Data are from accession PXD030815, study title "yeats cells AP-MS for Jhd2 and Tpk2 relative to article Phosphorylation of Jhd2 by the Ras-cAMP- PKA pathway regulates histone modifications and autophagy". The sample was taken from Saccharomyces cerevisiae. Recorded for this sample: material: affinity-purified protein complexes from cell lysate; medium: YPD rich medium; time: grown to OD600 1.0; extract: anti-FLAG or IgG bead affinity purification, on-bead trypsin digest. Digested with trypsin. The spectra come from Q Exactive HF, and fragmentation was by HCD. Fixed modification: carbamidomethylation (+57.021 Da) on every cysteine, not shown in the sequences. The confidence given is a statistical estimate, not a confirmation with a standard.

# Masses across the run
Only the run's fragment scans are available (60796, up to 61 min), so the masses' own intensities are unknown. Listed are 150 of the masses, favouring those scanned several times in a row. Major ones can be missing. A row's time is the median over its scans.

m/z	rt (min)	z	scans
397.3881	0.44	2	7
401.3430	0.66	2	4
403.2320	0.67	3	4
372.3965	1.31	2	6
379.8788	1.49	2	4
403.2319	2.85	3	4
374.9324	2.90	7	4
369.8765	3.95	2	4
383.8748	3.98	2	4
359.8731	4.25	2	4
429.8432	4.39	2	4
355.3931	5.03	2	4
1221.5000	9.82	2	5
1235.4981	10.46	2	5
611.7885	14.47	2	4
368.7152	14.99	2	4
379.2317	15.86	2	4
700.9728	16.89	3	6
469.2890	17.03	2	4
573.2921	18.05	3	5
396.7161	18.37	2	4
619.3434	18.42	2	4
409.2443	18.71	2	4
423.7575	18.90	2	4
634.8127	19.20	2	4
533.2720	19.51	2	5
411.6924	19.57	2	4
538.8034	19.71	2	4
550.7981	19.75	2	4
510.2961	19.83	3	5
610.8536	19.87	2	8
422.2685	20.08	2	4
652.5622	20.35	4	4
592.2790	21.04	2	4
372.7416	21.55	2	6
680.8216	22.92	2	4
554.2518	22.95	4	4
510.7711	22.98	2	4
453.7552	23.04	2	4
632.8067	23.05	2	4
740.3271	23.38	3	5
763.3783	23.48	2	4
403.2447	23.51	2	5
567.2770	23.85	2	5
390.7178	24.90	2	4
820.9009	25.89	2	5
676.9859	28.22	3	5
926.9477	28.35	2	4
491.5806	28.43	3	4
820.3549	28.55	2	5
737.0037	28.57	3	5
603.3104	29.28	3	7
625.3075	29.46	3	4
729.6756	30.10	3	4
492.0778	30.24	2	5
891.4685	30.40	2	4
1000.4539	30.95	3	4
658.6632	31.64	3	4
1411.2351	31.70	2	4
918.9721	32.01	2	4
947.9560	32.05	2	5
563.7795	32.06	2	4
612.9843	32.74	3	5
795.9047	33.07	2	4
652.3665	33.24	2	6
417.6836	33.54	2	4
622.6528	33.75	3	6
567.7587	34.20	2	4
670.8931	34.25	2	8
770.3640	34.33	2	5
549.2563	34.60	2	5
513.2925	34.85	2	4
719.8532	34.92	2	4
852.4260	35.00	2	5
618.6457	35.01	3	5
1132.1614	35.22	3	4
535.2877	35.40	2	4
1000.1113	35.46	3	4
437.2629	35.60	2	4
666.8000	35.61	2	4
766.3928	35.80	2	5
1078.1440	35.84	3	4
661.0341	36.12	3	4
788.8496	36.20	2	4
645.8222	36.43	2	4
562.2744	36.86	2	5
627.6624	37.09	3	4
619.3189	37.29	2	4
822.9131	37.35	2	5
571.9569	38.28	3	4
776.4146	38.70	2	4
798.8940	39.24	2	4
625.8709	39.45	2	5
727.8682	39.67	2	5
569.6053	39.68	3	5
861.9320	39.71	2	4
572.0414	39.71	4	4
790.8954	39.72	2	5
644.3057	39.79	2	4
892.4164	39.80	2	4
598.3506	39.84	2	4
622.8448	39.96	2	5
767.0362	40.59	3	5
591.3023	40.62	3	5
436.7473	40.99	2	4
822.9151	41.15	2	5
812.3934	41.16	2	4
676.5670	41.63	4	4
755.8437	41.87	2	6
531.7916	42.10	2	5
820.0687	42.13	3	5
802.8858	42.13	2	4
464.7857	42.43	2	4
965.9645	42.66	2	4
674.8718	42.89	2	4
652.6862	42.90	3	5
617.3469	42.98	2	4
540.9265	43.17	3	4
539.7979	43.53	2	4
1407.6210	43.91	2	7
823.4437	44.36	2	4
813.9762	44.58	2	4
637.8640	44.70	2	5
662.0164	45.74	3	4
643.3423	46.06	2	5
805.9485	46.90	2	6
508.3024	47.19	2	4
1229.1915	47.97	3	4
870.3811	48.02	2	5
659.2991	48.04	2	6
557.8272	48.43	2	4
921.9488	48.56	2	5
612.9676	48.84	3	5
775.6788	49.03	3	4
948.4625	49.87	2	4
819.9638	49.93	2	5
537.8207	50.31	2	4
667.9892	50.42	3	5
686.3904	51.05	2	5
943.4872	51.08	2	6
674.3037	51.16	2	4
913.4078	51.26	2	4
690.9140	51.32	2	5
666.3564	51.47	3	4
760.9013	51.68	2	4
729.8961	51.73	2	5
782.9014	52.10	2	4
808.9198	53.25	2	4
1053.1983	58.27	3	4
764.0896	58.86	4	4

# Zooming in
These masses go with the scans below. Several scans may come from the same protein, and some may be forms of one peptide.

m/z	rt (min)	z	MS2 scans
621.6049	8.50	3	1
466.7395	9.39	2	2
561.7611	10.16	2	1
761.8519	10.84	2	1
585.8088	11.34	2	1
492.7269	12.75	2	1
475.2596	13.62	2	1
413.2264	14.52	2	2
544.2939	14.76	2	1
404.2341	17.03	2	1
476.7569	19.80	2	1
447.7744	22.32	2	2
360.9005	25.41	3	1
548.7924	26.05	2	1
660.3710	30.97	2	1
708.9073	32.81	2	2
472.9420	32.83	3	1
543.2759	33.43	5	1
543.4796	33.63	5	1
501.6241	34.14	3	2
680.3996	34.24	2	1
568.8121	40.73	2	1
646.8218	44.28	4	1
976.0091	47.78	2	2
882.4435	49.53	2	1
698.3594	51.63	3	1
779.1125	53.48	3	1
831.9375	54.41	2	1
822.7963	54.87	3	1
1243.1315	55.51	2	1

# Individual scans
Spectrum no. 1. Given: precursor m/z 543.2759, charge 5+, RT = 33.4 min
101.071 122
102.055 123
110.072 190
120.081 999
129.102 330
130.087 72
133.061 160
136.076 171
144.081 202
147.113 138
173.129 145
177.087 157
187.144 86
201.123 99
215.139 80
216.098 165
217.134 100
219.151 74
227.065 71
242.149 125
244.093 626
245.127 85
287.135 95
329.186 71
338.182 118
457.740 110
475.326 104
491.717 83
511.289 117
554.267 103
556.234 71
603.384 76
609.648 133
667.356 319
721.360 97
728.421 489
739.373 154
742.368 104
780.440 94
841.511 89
Potential peptides: {"LSHLSSNFPFVHENEEELQSLKK": "90%"}
Source protein: Probable metalloprotease ARX1 (ARX1, Q03862)
Peaks accounted for:
101.071: imm. Q
102.055: imm. E
110.072: imm. H
120.081: imm. F
129.102: y1-H2O
130.087: y1-NH3
147.113: y1
173.129: a2
201.123: b2
217.134: b4-H2O^2
338.182: b3
475.326: y4
603.384: y5
609.648: y15^3
721.360: b7-H2O
739.373: b7
742.368: y12^2

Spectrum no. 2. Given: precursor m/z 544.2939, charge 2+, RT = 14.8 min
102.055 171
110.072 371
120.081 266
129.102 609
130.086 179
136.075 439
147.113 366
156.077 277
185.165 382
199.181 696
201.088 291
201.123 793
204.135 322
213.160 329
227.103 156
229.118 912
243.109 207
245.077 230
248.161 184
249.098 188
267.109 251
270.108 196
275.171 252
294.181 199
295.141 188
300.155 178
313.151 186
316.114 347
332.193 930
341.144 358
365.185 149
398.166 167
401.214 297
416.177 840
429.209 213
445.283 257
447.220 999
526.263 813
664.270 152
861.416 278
Potential peptides: {"EHTIIAEFK": "90%"}
Source protein: Protein GIR2 (GIR2, Q03768)
Peaks accounted for:
102.055: a1
110.072: imm. H
120.081: imm. F
129.102: y1-H2O
130.086: y1-NH3
147.113: y1
249.098: b2-H2O
267.109: b2
294.181: y2

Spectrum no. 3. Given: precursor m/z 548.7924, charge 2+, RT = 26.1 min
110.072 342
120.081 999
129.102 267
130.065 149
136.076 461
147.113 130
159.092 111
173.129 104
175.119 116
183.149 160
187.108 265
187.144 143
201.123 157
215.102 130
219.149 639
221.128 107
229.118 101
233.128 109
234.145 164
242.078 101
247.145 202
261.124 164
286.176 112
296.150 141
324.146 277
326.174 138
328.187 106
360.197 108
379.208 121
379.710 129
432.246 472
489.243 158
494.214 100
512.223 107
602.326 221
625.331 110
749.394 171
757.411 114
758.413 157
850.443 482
Potential peptides: {"FVTFIEQGR": "99%"}
Source protein: Protein transport protein SEC24 (SEC24, P40482)
Peaks accounted for:
120.081: imm. F
175.119: y1
219.149: a2
247.145: b2
360.197: y3
489.243: y4
602.326: y5
749.394: y6
850.443: y7

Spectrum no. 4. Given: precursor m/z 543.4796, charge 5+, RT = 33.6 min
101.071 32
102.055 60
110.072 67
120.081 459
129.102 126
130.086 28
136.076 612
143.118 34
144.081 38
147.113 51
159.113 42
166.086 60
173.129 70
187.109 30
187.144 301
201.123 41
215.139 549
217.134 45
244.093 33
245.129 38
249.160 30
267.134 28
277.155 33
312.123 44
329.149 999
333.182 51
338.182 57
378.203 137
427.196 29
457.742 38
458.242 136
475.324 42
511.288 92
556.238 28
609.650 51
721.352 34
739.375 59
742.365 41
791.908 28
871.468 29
Potential peptides: {"LSHLSSNFPFVHENEEELQSLKK picked at isotope +1": "90%"}
Source protein: Probable metalloprotease ARX1 (ARX1, Q03862)
Peaks accounted for:
101.071: imm. Q
102.055: imm. E
110.072: imm. H
120.081: imm. F
129.102: y1-H2O
130.086: y1-NH3
147.113: y1
159.113: y4^3
173.129: a2
201.123: b2
217.134: b4-H2O^2
338.182: b3
475.324: y4
609.650: y15^3
739.375: b7
791.908: y13^2

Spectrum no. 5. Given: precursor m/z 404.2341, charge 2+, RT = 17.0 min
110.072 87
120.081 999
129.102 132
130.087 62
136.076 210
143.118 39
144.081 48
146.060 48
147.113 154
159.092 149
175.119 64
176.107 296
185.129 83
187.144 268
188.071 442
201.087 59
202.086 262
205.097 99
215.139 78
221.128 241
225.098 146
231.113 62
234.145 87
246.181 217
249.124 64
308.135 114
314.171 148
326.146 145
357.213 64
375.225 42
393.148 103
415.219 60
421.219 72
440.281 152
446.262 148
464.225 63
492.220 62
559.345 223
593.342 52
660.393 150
Potential peptides: {"FTLAEVK": "99%"}
Source protein: Large ribosomal subunit protein eL13B (RPL13B, P40212) (or a close relative)
Peaks accounted for:
120.081: imm. F
129.102: y1-H2O
130.087: y1-NH3
147.113: y1
185.129: int(LA)
187.144: int(TL-CO)
201.087: int(AE)
215.139: int(TL)
221.128: a2
231.113: b2-H2O
246.181: y2
249.124: b2
314.171: int(LAE)
357.213: y3-H2O
375.225: y3
415.219: int(TLAE)
446.262: y4
559.345: y5
660.393: y6

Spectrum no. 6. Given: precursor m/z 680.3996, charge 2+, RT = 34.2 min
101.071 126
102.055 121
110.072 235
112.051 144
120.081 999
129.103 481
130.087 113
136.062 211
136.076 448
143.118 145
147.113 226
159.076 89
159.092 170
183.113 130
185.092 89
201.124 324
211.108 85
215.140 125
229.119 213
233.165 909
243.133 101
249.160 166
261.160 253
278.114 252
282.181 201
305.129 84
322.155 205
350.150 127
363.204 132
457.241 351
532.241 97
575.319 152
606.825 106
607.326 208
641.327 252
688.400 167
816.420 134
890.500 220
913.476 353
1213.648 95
Potential peptides: {"KLEVPGYVDIVK": "55%"}
Source protein: Small ribosomal subunit protein eS19A (RPS19A, P07280) (or a close relative), if the peptide is right
Peaks accounted for:
102.055: imm. E
129.103: y1-H2O
130.087: y1-NH3
136.076: imm. Y
147.113: y1
890.500: y8

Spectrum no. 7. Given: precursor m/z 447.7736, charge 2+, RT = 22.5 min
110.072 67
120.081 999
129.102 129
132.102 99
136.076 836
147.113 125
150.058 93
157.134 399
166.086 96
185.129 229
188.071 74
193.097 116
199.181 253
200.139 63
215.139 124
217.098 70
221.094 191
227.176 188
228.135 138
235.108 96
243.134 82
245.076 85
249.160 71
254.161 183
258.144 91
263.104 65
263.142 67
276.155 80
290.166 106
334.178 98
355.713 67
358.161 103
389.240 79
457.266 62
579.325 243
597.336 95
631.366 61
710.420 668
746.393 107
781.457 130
Potential peptides: {"IAPRPLDL": "95%"}
Source protein: Large ribosomal subunit protein eL13B (RPL13B, P40212) (or a close relative)
Peaks accounted for:
132.102: y1
157.134: a2
185.129: b2
355.713: y6^2
457.266: y4
579.325: int(PRPLD)
710.420: y6
781.457: y7

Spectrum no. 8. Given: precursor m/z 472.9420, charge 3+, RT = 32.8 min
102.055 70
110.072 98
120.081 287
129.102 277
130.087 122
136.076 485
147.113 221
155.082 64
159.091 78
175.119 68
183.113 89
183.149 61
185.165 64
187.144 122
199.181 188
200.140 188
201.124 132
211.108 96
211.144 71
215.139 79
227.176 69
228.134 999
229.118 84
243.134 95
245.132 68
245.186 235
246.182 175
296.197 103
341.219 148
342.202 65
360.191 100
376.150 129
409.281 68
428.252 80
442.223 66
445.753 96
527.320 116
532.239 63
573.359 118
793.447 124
Potential peptides: {"GKLEVPGYVDIVK": "99%"}
Source protein: Small ribosomal subunit protein eS19A (RPS19A, P07280) (or a close relative)
Peaks accounted for:
102.055: imm. E
129.102: y1-H2O
130.087: y1-NH3
136.076: imm. Y
147.113: y1
246.182: y2
342.202: int(LEV)
428.252: b4
445.753: y8^2
527.320: b5
532.239: int(PGYVD)
573.359: y5
793.447: y7

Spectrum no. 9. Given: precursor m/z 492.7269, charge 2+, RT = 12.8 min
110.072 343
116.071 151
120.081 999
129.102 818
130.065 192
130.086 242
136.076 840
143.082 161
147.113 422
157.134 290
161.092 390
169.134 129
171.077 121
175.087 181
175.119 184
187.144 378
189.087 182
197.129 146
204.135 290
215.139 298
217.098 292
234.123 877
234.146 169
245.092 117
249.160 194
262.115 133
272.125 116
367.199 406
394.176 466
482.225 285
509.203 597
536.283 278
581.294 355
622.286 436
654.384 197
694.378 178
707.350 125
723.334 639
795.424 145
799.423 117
Potential peptides: {"NFTIDCSK": "99%"}
Source protein: Protein transport protein SEC24 (SEC24, P40482)
Peaks accounted for:
120.081: imm. F
129.102: y1-H2O
130.086: y1-NH3
147.113: y1
234.123: a2
234.146: y2
245.092: b2-NH3
394.176: y3
509.203: y4
622.286: y5
723.334: y6

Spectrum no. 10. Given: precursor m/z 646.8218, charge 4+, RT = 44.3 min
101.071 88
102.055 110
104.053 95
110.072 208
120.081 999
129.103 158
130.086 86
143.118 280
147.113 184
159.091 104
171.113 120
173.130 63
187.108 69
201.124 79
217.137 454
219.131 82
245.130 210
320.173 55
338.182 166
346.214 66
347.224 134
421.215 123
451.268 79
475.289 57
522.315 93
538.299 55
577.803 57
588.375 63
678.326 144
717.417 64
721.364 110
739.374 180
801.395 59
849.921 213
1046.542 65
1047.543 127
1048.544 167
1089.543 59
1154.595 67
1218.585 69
Against scan 1, the neutral mass is about 128.09 Da lighter. The peaks in common include scan 1's b2, b3, b7 and y1. Shifted by that mass, divided by the ion's charge: scan 1's y5 to 475.289 (y4 here), y12^2 to 678.326 (y11^2 here).
Potential peptides: {"LSHLSSNFPFVHENEEELQSLK": "99%"}
Source protein: Probable metalloprotease ARX1 (ARX1, Q03862)
Peaks accounted for:
101.071: imm. Q
102.055: imm. E
110.072: imm. H
120.081: imm. F
129.103: y1-H2O
130.086: y1-NH3
147.113: y1
173.130: a2
201.124: b2
245.130: int(FP)
320.173: b3-H2O
338.182: b3
451.268: b4
475.289: y4
538.299: b5
588.375: y5
678.326: y11^2
717.417: y6
721.364: b7-H2O
739.374: b7
801.395: y13^2
849.921: y14^2
1089.543: y9
1218.585: y10

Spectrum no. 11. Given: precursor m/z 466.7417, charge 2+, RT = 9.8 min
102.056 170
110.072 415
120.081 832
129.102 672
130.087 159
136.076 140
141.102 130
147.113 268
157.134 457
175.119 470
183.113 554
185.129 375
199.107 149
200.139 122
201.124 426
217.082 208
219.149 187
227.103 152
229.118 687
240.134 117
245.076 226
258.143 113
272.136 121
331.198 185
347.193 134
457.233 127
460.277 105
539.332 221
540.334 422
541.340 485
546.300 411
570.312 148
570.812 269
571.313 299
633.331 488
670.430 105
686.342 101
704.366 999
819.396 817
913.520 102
Potential peptides: {"IDASGSINR": "99%"}
Source protein: Small ribosomal subunit protein eS19A (RPS19A, P07280) (or a close relative)
Peaks accounted for:
175.119: y1
201.124: a2
229.118: b2
240.134: int(GSI-H2O)
258.143: int(GSI)
272.136: y2-NH3
546.300: y5
633.331: y6
704.366: y7
819.396: y8

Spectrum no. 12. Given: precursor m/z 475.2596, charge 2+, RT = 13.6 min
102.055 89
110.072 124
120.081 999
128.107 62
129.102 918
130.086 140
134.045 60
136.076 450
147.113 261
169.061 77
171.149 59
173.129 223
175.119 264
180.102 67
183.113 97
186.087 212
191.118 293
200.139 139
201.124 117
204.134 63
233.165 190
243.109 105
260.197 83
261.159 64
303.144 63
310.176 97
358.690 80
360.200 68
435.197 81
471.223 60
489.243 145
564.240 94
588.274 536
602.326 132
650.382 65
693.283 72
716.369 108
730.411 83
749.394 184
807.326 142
Against scan 3, this peptide measures about 147.07 Da lighter. The peaks in common include scan 3's y1, y3, y4, y5 and y6.
Potential peptides: {"VTFIEQGR": "99%"}
Source protein: Protein transport protein SEC24 (SEC24, P40482)
Peaks accounted for:
102.055: imm. E
120.081: imm. F
173.129: a2
175.119: y1
183.113: b2-H2O
201.124: b2
360.200: y3
489.243: y4
602.326: y5
749.394: y6

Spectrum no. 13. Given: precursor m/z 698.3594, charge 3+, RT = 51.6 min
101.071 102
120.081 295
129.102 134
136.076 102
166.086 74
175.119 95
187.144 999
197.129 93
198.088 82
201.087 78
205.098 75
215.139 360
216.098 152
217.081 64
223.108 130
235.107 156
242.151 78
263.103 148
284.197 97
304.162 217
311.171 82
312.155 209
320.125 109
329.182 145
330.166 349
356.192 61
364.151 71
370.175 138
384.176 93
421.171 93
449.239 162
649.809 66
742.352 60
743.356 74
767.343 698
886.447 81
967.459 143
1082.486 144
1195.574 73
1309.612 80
Potential peptides: {"TINTLLQNLDSIPNHDER": "99%"}
Source protein: Protein transport protein SEC24 (SEC24, P40482)
Peaks accounted for:
101.071: imm. Q
175.119: y1
187.144: a2
197.129: b2-H2O
198.088: int(NT-H2O)
215.139: b2
216.098: int(NT)
242.151: int(LQ)
304.162: y2
311.171: b3-H2O
312.155: b3-NH3
329.182: b3
356.192: int(LQN)
384.176: y6^2
767.343: y6
886.447: b16-H2O^2
967.459: y8
1082.486: y9
1195.574: y10
1309.612: y11

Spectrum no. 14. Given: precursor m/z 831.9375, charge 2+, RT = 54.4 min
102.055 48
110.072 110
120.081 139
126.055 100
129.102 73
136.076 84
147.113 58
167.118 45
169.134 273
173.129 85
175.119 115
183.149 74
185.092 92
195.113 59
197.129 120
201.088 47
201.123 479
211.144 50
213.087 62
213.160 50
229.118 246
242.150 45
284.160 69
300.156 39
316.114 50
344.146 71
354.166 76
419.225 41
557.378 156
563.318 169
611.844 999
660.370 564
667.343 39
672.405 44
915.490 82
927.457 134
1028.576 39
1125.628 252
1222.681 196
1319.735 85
Potential peptides: {"DIDPPPLNEDGLIVR": "99%"}
Source protein: Protein transport protein SEC24 (SEC24, P40482)
Peaks accounted for:
102.055: imm. E
167.118: int(PP-CO)
175.119: y1
183.149: int(PL-CO)
185.092: int(DP-CO)
195.113: int(PP)
201.123: a2
211.144: int(PL)
213.087: int(DP)
213.160: int(IV)
229.118: b2
344.146: b3
557.378: y5
563.318: y10^2
611.844: y11^2
660.370: y12^2
672.405: y6
915.490: y8
1028.576: y9
1125.628: y10
1222.681: y11
1319.735: y12

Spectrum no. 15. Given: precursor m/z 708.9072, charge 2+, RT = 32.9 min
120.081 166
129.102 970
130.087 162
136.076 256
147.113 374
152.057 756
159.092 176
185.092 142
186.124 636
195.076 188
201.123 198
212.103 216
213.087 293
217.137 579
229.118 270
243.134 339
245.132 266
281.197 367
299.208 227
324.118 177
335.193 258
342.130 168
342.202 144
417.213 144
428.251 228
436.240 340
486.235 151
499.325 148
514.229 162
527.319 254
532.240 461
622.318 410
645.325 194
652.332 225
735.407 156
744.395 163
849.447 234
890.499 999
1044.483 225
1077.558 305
Same neutral mass as scan 8, at another charge and at about the same time. Shared peaks include that scan's b4, b5 and y1.
Potential peptides: {"GKLEVPGYVDIVK": "85%"}
Source protein: Small ribosomal subunit protein eS19A (RPS19A, P07280) (or a close relative)
Peaks accounted for:
129.102: y1-H2O
130.087: y1-NH3
136.076: imm. Y
147.113: y1
186.124: b2
281.197: b3-H2O
299.208: b3
342.202: int(LEV)
417.213: int(VPGY)
428.251: b4
499.325: a5
527.319: b5
532.240: int(PGYVD)
645.325: int(PGYVDI)
890.499: y8

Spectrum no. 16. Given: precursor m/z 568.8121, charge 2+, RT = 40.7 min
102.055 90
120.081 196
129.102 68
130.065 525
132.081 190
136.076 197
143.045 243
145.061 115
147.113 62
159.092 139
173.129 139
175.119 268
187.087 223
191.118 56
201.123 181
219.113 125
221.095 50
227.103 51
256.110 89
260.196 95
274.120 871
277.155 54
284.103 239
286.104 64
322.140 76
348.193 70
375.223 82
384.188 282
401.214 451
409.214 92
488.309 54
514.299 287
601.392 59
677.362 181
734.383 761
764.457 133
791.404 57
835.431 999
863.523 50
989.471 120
Potential peptides: {"SGEVYLIDLK": "90%"}
Source protein: Probable metalloprotease ARX1 (ARX1, Q03862)
Peaks accounted for:
102.055: imm. E
129.102: y1-H2O
136.076: imm. Y
145.061: b2
147.113: y1
260.196: y2
375.223: y3
488.309: y4
601.392: y5
764.457: y6
863.523: y7

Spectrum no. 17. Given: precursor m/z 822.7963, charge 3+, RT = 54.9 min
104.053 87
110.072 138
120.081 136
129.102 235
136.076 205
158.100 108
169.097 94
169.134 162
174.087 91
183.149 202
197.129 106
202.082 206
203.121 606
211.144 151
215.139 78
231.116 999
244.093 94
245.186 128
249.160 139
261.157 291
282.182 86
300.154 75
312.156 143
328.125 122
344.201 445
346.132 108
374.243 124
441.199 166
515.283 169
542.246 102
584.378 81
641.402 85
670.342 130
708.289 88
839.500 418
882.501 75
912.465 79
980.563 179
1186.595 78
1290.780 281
Potential peptides: {"MVIYPVDETKPILQPTGPLLGGK": "90%"}
Source protein: Probable metalloprotease ARX1 (ARX1, Q03862)
Peaks accounted for:
104.053: imm. M
129.102: y1-H2O
136.076: imm. Y
169.134: int(PV-CO)
183.149: int(PI-CO)
197.129: int(PV)
203.121: a2
211.144: int(PI)
231.116: b2
261.157: y3
312.156: int(PVD)
344.201: b3
374.243: y4
441.199: int(PVDE)
542.246: int(PVDET)
584.378: y6
641.402: y7
670.342: int(PVDETK)
839.500: y9
882.501: y17^2
980.563: y19^2
1290.780: y13

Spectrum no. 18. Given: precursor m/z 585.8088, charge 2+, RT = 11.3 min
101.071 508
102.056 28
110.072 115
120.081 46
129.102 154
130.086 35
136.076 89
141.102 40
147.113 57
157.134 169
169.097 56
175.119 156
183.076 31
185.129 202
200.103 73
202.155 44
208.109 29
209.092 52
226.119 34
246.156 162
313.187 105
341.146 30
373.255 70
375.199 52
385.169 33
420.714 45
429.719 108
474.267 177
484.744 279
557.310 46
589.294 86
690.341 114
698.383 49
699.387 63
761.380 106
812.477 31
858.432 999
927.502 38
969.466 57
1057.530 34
Potential peptides: {"IAQPATDVEAR": "99%"}
Source protein: Large ribosomal subunit protein eL13B (RPL13B, P40212) (or a close relative)
Peaks accounted for:
101.071: imm. Q
102.056: imm. E
141.102: int(PA-CO)
157.134: a2
169.097: int(PA)
175.119: y1
185.129: b2
200.103: int(AQ)
226.119: int(QP)
246.156: y2
313.187: b3
375.199: y3
385.169: int(PATD)
420.714: y8-H2O^2
429.719: y8^2
474.267: y4
484.744: y9-H2O^2
589.294: y5
690.341: y6
761.380: y7
858.432: y8
969.466: y9-NH3
1057.530: y10

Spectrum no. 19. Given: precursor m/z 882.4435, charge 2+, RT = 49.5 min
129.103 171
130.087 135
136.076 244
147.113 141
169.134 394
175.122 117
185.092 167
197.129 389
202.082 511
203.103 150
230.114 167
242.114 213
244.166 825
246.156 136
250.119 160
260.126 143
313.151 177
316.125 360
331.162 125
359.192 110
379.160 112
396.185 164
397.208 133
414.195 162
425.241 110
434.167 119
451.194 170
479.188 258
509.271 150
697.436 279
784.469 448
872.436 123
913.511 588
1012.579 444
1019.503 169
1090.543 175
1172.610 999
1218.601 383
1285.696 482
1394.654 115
Potential peptides: {"SNNYLCVESPIQIAR": "99%"}
Source protein: Probable metalloprotease ARX1 (ARX1, Q03862)
Peaks accounted for:
136.076: imm. Y
185.092: int(SP)
202.082: b2
246.156: y2
316.125: b3
451.194: a4
479.188: b4
697.436: y6
784.469: y7
913.511: y8
1012.579: y9
1172.610: y10
1285.696: y11

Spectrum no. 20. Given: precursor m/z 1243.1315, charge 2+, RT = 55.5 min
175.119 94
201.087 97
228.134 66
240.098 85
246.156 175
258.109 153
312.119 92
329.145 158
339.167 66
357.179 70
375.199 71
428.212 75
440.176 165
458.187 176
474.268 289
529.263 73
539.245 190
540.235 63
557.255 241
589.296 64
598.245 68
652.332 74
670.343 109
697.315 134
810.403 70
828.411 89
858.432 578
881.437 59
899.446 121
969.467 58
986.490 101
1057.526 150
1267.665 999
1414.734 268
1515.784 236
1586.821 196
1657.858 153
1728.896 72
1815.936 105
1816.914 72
Against scan 18, this peptide measures about 1314.65 Da heavier. Recurring here: that scan's y1, y2, y3, y4, y5, y8 and y10.
Potential peptides: {"EAEQVLSAAATFPIAQPATDVEAR": "99%"}
Source protein: Large ribosomal subunit protein eL13B (RPL13B, P40212) (or a close relative)
Peaks accounted for:
175.119: y1
201.087: b2
228.134: int(QV)
240.098: int(EQ-H2O)
246.156: y2
258.109: int(EQ)
312.119: b3-H2O
329.145: int(AEQ)
339.167: int(EQV-H2O)
357.179: int(EQV)
375.199: y3
428.212: int(AEQV)
440.176: b4-H2O
458.187: b4
474.268: y4
529.263: a5
539.245: b5-H2O
540.235: b5-NH3
557.255: b5
589.296: y5
652.332: b6-H2O
670.343: b6
810.403: b8-H2O
828.411: b8
858.432: y8
881.437: b9-H2O
899.446: b9
969.467: y9-NH3
986.490: y9
1057.526: y10
1267.665: y12
1414.734: y13
1515.784: y14
1586.821: y15
1657.858: y16
1728.896: y17
1815.936: y18

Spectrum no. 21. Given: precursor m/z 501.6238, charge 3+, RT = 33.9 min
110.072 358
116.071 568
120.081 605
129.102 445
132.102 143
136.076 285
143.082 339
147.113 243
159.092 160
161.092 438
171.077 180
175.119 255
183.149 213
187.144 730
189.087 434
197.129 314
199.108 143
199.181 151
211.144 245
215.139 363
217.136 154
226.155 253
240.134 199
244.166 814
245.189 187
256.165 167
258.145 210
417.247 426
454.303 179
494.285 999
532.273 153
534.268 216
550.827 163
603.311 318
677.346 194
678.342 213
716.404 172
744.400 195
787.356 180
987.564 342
Potential peptides: {"STLTLPGHELPLPK": "99%"}
Source protein: Probable metalloprotease ARX1 (ARX1, Q03862)
Peaks accounted for:
110.072: imm. H
129.102: y1-H2O
147.113: y1
161.092: a2
171.077: b2-H2O
189.087: b2
226.155: y2-H2O
244.166: y2
417.247: y7^2
454.303: y4
494.285: y9^2
534.268: int(PGHEL)
550.827: y10^2
987.564: y9

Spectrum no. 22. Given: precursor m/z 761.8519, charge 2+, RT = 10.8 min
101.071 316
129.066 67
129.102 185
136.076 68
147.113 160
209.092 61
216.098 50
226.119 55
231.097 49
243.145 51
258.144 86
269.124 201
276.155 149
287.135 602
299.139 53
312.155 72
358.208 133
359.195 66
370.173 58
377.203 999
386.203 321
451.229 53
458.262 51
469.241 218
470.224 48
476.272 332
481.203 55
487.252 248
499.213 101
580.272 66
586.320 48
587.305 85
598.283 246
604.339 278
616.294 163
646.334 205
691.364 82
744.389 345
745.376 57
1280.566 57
Potential peptides: {"NKTDDETDPNFVK": "90%"}
Source protein: Probable tubulin--tyrosine ligase PBY1 (PBY1, P38254)
Peaks accounted for:
129.102: y1-H2O
147.113: y1
226.119: b2-NH3
243.145: b2
604.339: y5
1280.566: y11

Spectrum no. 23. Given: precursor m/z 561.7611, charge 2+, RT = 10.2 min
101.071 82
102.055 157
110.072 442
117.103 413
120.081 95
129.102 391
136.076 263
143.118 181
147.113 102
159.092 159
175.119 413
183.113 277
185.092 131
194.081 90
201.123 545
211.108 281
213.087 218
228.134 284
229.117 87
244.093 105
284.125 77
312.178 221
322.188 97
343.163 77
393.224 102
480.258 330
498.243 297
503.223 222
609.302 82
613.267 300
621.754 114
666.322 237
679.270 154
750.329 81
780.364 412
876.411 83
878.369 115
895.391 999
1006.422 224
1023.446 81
Potential peptides: {"VQDNGESAFR": "99%"}
Source protein: Large ribosomal subunit protein eL13B (RPL13B, P40212) (or a close relative)
Peaks accounted for:
101.071: imm. Q
102.055: imm. E
120.081: imm. F
175.119: y1
211.108: b2-NH3
228.134: b2
244.093: int(QD)
322.188: y2
343.163: b3
393.224: y3
480.258: y4
503.223: y9-H2O^2
609.302: y5
666.322: y6
780.364: y7
878.369: y8-NH3
895.391: y8
1006.422: y9-NH3
1023.446: y9

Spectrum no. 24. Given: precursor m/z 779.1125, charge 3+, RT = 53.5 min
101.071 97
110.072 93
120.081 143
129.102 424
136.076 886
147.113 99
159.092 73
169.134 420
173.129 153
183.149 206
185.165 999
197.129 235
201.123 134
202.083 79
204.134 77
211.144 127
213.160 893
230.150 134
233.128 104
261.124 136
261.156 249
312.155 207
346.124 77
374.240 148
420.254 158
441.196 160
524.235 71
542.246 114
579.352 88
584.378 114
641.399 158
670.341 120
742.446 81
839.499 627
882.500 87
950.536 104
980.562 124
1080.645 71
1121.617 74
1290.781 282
Against scan 17, this peptide measures about 131.05 Da lighter. Recurring here: that scan's y3, y4, y6, y7, y9, y13, y17^2 and y19^2.
Potential peptides: {"VIYPVDETKPILQPTGPLLGGK": "99%"}
Source protein: Probable metalloprotease ARX1 (ARX1, Q03862)
Peaks accounted for:
101.071: imm. Q
129.102: y1-H2O
136.076: imm. Y
147.113: y1
169.134: int(PV-CO)
183.149: int(PI-CO)
185.165: a2
197.129: int(PV)
204.134: y2
211.144: int(PI)
213.160: b2
230.150: int(TK)
233.128: int(YP-CO)
261.124: int(YP)
261.156: y3
312.155: int(PVD)
346.124: int(DET)
374.240: y4
420.254: y9^2
441.196: int(PVDE)
542.246: int(PVDET)
579.352: int(PTGPLL)
584.378: y6
641.399: y7
670.341: int(PVDETK)
742.446: y8
839.499: y9
882.500: y17^2
950.536: y10-NH3
980.562: y19^2
1080.645: y11
1290.781: y13

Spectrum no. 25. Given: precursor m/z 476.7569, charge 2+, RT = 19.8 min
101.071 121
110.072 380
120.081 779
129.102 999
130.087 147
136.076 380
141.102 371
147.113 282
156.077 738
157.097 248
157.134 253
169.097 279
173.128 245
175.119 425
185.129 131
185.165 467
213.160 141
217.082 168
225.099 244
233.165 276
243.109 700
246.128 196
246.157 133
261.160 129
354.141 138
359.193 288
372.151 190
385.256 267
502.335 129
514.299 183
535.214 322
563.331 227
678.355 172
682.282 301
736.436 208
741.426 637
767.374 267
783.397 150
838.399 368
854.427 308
Potential peptides: {"TDSFILTR": "45%"}
Source protein: Probable metalloprotease ARX1 (ARX1, Q03862), if the peptide is right
Peaks accounted for:
120.081: imm. F
175.119: y1
217.082: b2
502.335: y4
736.436: y6

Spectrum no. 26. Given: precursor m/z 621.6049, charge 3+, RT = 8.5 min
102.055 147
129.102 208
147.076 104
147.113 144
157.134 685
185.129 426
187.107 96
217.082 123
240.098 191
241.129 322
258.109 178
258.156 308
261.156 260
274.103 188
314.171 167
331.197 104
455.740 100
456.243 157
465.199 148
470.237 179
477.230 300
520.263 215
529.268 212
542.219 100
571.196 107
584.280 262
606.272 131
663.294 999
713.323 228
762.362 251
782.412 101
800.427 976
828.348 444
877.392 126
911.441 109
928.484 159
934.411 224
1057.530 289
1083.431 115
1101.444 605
Potential peptides: {"TRPDNEDTGDVGESENK": "99%"}
Source protein: Nucleolar protein 4 (NOP4, P37838)
Peaks accounted for:
102.055: imm. E
129.102: y1-H2O
147.113: y1
217.082: int(DT)
241.129: b2-NH3
258.156: b2
261.156: y2
274.103: int(DTG)
465.199: b8^2
470.237: b4
477.230: y4
542.219: b10-H2O^2
571.196: int(PDNED)
584.280: b5
606.272: y5
663.294: y6
713.323: b6
762.362: y7
828.348: b7
877.392: y8
934.411: y9
1083.431: b10-H2O
1101.444: b10

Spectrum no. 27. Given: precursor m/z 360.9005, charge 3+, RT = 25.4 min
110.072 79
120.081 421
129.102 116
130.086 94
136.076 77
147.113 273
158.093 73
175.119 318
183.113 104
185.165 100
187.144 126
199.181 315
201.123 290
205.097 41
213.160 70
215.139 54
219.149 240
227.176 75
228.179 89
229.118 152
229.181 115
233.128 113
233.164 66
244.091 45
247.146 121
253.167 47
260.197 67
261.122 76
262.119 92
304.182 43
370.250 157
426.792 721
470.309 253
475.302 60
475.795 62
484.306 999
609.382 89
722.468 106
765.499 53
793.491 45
Potential peptides: {"LDLLRPVVR": "99%"}
Source protein: Large ribosomal subunit protein eL13B (RPL13B, P40212) (or a close relative)
Peaks accounted for:
158.093: y1-NH3
175.119: y1
199.181: int(LL-CO)
201.123: a2
227.176: int(LL)
229.118: b2
370.250: y6^2
426.792: y7^2
470.309: y4
475.302: y8-H2O^2
475.795: y8-NH3^2
484.306: y8^2
609.382: y5-NH3
722.468: y6-NH3

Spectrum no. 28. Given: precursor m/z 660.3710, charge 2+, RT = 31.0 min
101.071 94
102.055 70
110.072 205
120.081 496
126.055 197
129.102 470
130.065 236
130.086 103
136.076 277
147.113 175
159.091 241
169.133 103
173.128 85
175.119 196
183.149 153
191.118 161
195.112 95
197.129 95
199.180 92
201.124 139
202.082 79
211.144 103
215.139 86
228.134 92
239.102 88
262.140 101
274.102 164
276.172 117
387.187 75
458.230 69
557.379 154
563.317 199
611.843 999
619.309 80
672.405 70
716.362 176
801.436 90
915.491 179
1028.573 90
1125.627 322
Relative to scan 14, the neutral mass is about 343.13 Da lighter. Shared peaks include scan 14's y1, y5, y6, y8, y9, y10, y10^2 and y11^2.
Potential peptides: {"PPPLNEDGLIVR": "99%"}
Source protein: Protein transport protein SEC24 (SEC24, P40482)
Peaks accounted for:
102.055: imm. E
175.119: y1
195.112: b2
557.379: y5
563.317: y10^2
611.843: y11^2
672.405: y6
915.491: y8
1028.573: y9
1125.627: y10

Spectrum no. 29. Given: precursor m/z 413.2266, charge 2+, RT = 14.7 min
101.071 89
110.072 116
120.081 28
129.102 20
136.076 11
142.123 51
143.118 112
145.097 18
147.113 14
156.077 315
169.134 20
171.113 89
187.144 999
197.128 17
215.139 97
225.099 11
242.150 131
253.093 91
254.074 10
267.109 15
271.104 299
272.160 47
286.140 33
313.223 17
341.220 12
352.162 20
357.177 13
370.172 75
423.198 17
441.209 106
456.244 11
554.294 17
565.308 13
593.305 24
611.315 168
Potential peptides: {"TIGIAVDH": "99%"}
Source protein: Large ribosomal subunit protein eL13B (RPL13B, P40212) (or a close relative)
Peaks accounted for:
110.072: imm. H
143.118: int(IG-CO)
156.077: y1
171.113: int(IG)
187.144: a2
197.128: b2-H2O
215.139: b2
242.150: int(GIA)
253.093: y2-H2O
271.104: y2
272.160: b3
286.140: int(AVD)
341.220: int(GIAV)
352.162: y3-H2O
370.172: y3
423.198: y4-H2O
441.209: y4
554.294: y5
593.305: y6-H2O
611.315: y6

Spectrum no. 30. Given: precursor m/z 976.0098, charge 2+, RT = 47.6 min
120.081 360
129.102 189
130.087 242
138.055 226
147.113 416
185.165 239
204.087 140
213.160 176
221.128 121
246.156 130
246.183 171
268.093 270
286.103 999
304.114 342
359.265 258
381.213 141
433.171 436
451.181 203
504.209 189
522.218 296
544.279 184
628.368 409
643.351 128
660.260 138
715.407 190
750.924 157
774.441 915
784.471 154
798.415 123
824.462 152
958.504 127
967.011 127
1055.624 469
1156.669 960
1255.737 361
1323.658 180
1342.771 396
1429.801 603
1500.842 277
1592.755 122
Potential peptides: {"DSTFASSVTGTLRPGDLVK": "99%"}
Source protein: Probable metalloprotease ARX1 (ARX1, Q03862)
Peaks accounted for:
120.081: imm. F
129.102: y1-H2O
130.087: y1-NH3
147.113: y1
185.165: int(LV-CO)
213.160: int(LV)
246.183: y2
286.103: b3-H2O
304.114: b3
359.265: y3
433.171: b4-H2O
451.181: b4
504.209: b5-H2O
522.218: b5
628.368: y6
715.407: y14^2
750.924: y15^2
784.471: y7
824.462: y16^2
967.011: prec-H2O^2
1055.624: y10
1156.669: y11
1255.737: y12
1323.658: b13
1342.771: y13
1429.801: y14
1500.842: y15
1592.755: b16

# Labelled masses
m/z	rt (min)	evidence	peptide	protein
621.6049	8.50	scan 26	TRPDNEDTGDVGESENK	NOP4
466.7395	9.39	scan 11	IDASGSINR	RPS19A (or a close relative)
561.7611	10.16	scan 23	VQDNGESAFR	RPL13B (or a close relative)
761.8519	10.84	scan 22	NKTDDETDPNFVK	PBY1
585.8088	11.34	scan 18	IAQPATDVEAR	RPL13B (or a close relative)
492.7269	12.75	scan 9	NFTIDCSK	SEC24
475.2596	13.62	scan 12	VTFIEQGR	SEC24
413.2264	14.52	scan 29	TIGIAVDH	RPL13B (or a close relative)
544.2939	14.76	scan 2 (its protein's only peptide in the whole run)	EHTIIAEFK	GIR2 (rests on one peptide)
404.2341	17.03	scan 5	FTLAEVK	RPL13B (or a close relative)
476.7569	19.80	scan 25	TDSFILTR (only a guess)	ARX1, if the peptide is right
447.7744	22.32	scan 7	IAPRPLDL	RPL13B (or a close relative)
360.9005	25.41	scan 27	LDLLRPVVR	RPL13B (or a close relative)
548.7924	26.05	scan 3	FVTFIEQGR	SEC24
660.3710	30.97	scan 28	PPPLNEDGLIVR	SEC24
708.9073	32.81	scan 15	GKLEVPGYVDIVK	RPS19A (or a close relative)
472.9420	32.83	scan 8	GKLEVPGYVDIVK	RPS19A (or a close relative)
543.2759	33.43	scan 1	LSHLSSNFPFVHENEEELQSLKK	ARX1
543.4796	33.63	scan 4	LSHLSSNFPFVHENEEELQSLKK picked at isotope +1	ARX1
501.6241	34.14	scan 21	STLTLPGHELPLPK	ARX1
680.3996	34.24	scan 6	KLEVPGYVDIVK (uncertain)	RPS19A (or a close relative), if the peptide is right
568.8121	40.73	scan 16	SGEVYLIDLK	ARX1
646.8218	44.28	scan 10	LSHLSSNFPFVHENEEELQSLK	ARX1
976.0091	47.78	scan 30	DSTFASSVTGTLRPGDLVK	ARX1
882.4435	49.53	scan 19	SNNYLCVESPIQIAR	ARX1
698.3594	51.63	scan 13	TINTLLQNLDSIPNHDER	SEC24
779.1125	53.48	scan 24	VIYPVDETKPILQPTGPLLGGK	ARX1
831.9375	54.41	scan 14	DIDPPPLNEDGLIVR	SEC24
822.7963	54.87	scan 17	MVIYPVDETKPILQPTGPLLGGK	ARX1
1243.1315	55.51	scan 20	EAEQVLSAAATFPIAQPATDVEAR	RPL13B (or a close relative)

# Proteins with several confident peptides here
- Scans 1, 4, 10, 16, 17, 19, 21, 24 and 30: 8 peptides of Probable metalloprotease ARX1 (ARX1, Q03862). These scans cover residues 122-140, 158-180, 313-322, 392-414, 427-441 and 464-477 of its 593 residues. Scan 25 may belong here too.
- Scans 3, 9, 12, 13, 14 and 28: 6 peptides of Protein transport protein SEC24 (SEC24, P40482). These scans cover residues 216-230, 241-249, 325-342 and 485-492 of its 926 residues.
- Scans 5, 7, 18, 20, 23, 27 and 29: 7 peptides of Large ribosomal subunit protein eL13B (RPL13B, P40212). These scans cover residues 46-59, 75-81, 92-99, 134-157 and 159-168 of its 199 residues. Each could also come from a close relative.
- Scans 8, 11 and 15: 2 peptides of Small ribosomal subunit protein eS19A (RPS19A, P07280). These scans cover residues 26-38 and 94-102 of its 144 residues. Each could also come from a close relative. Scan 6 may belong here too.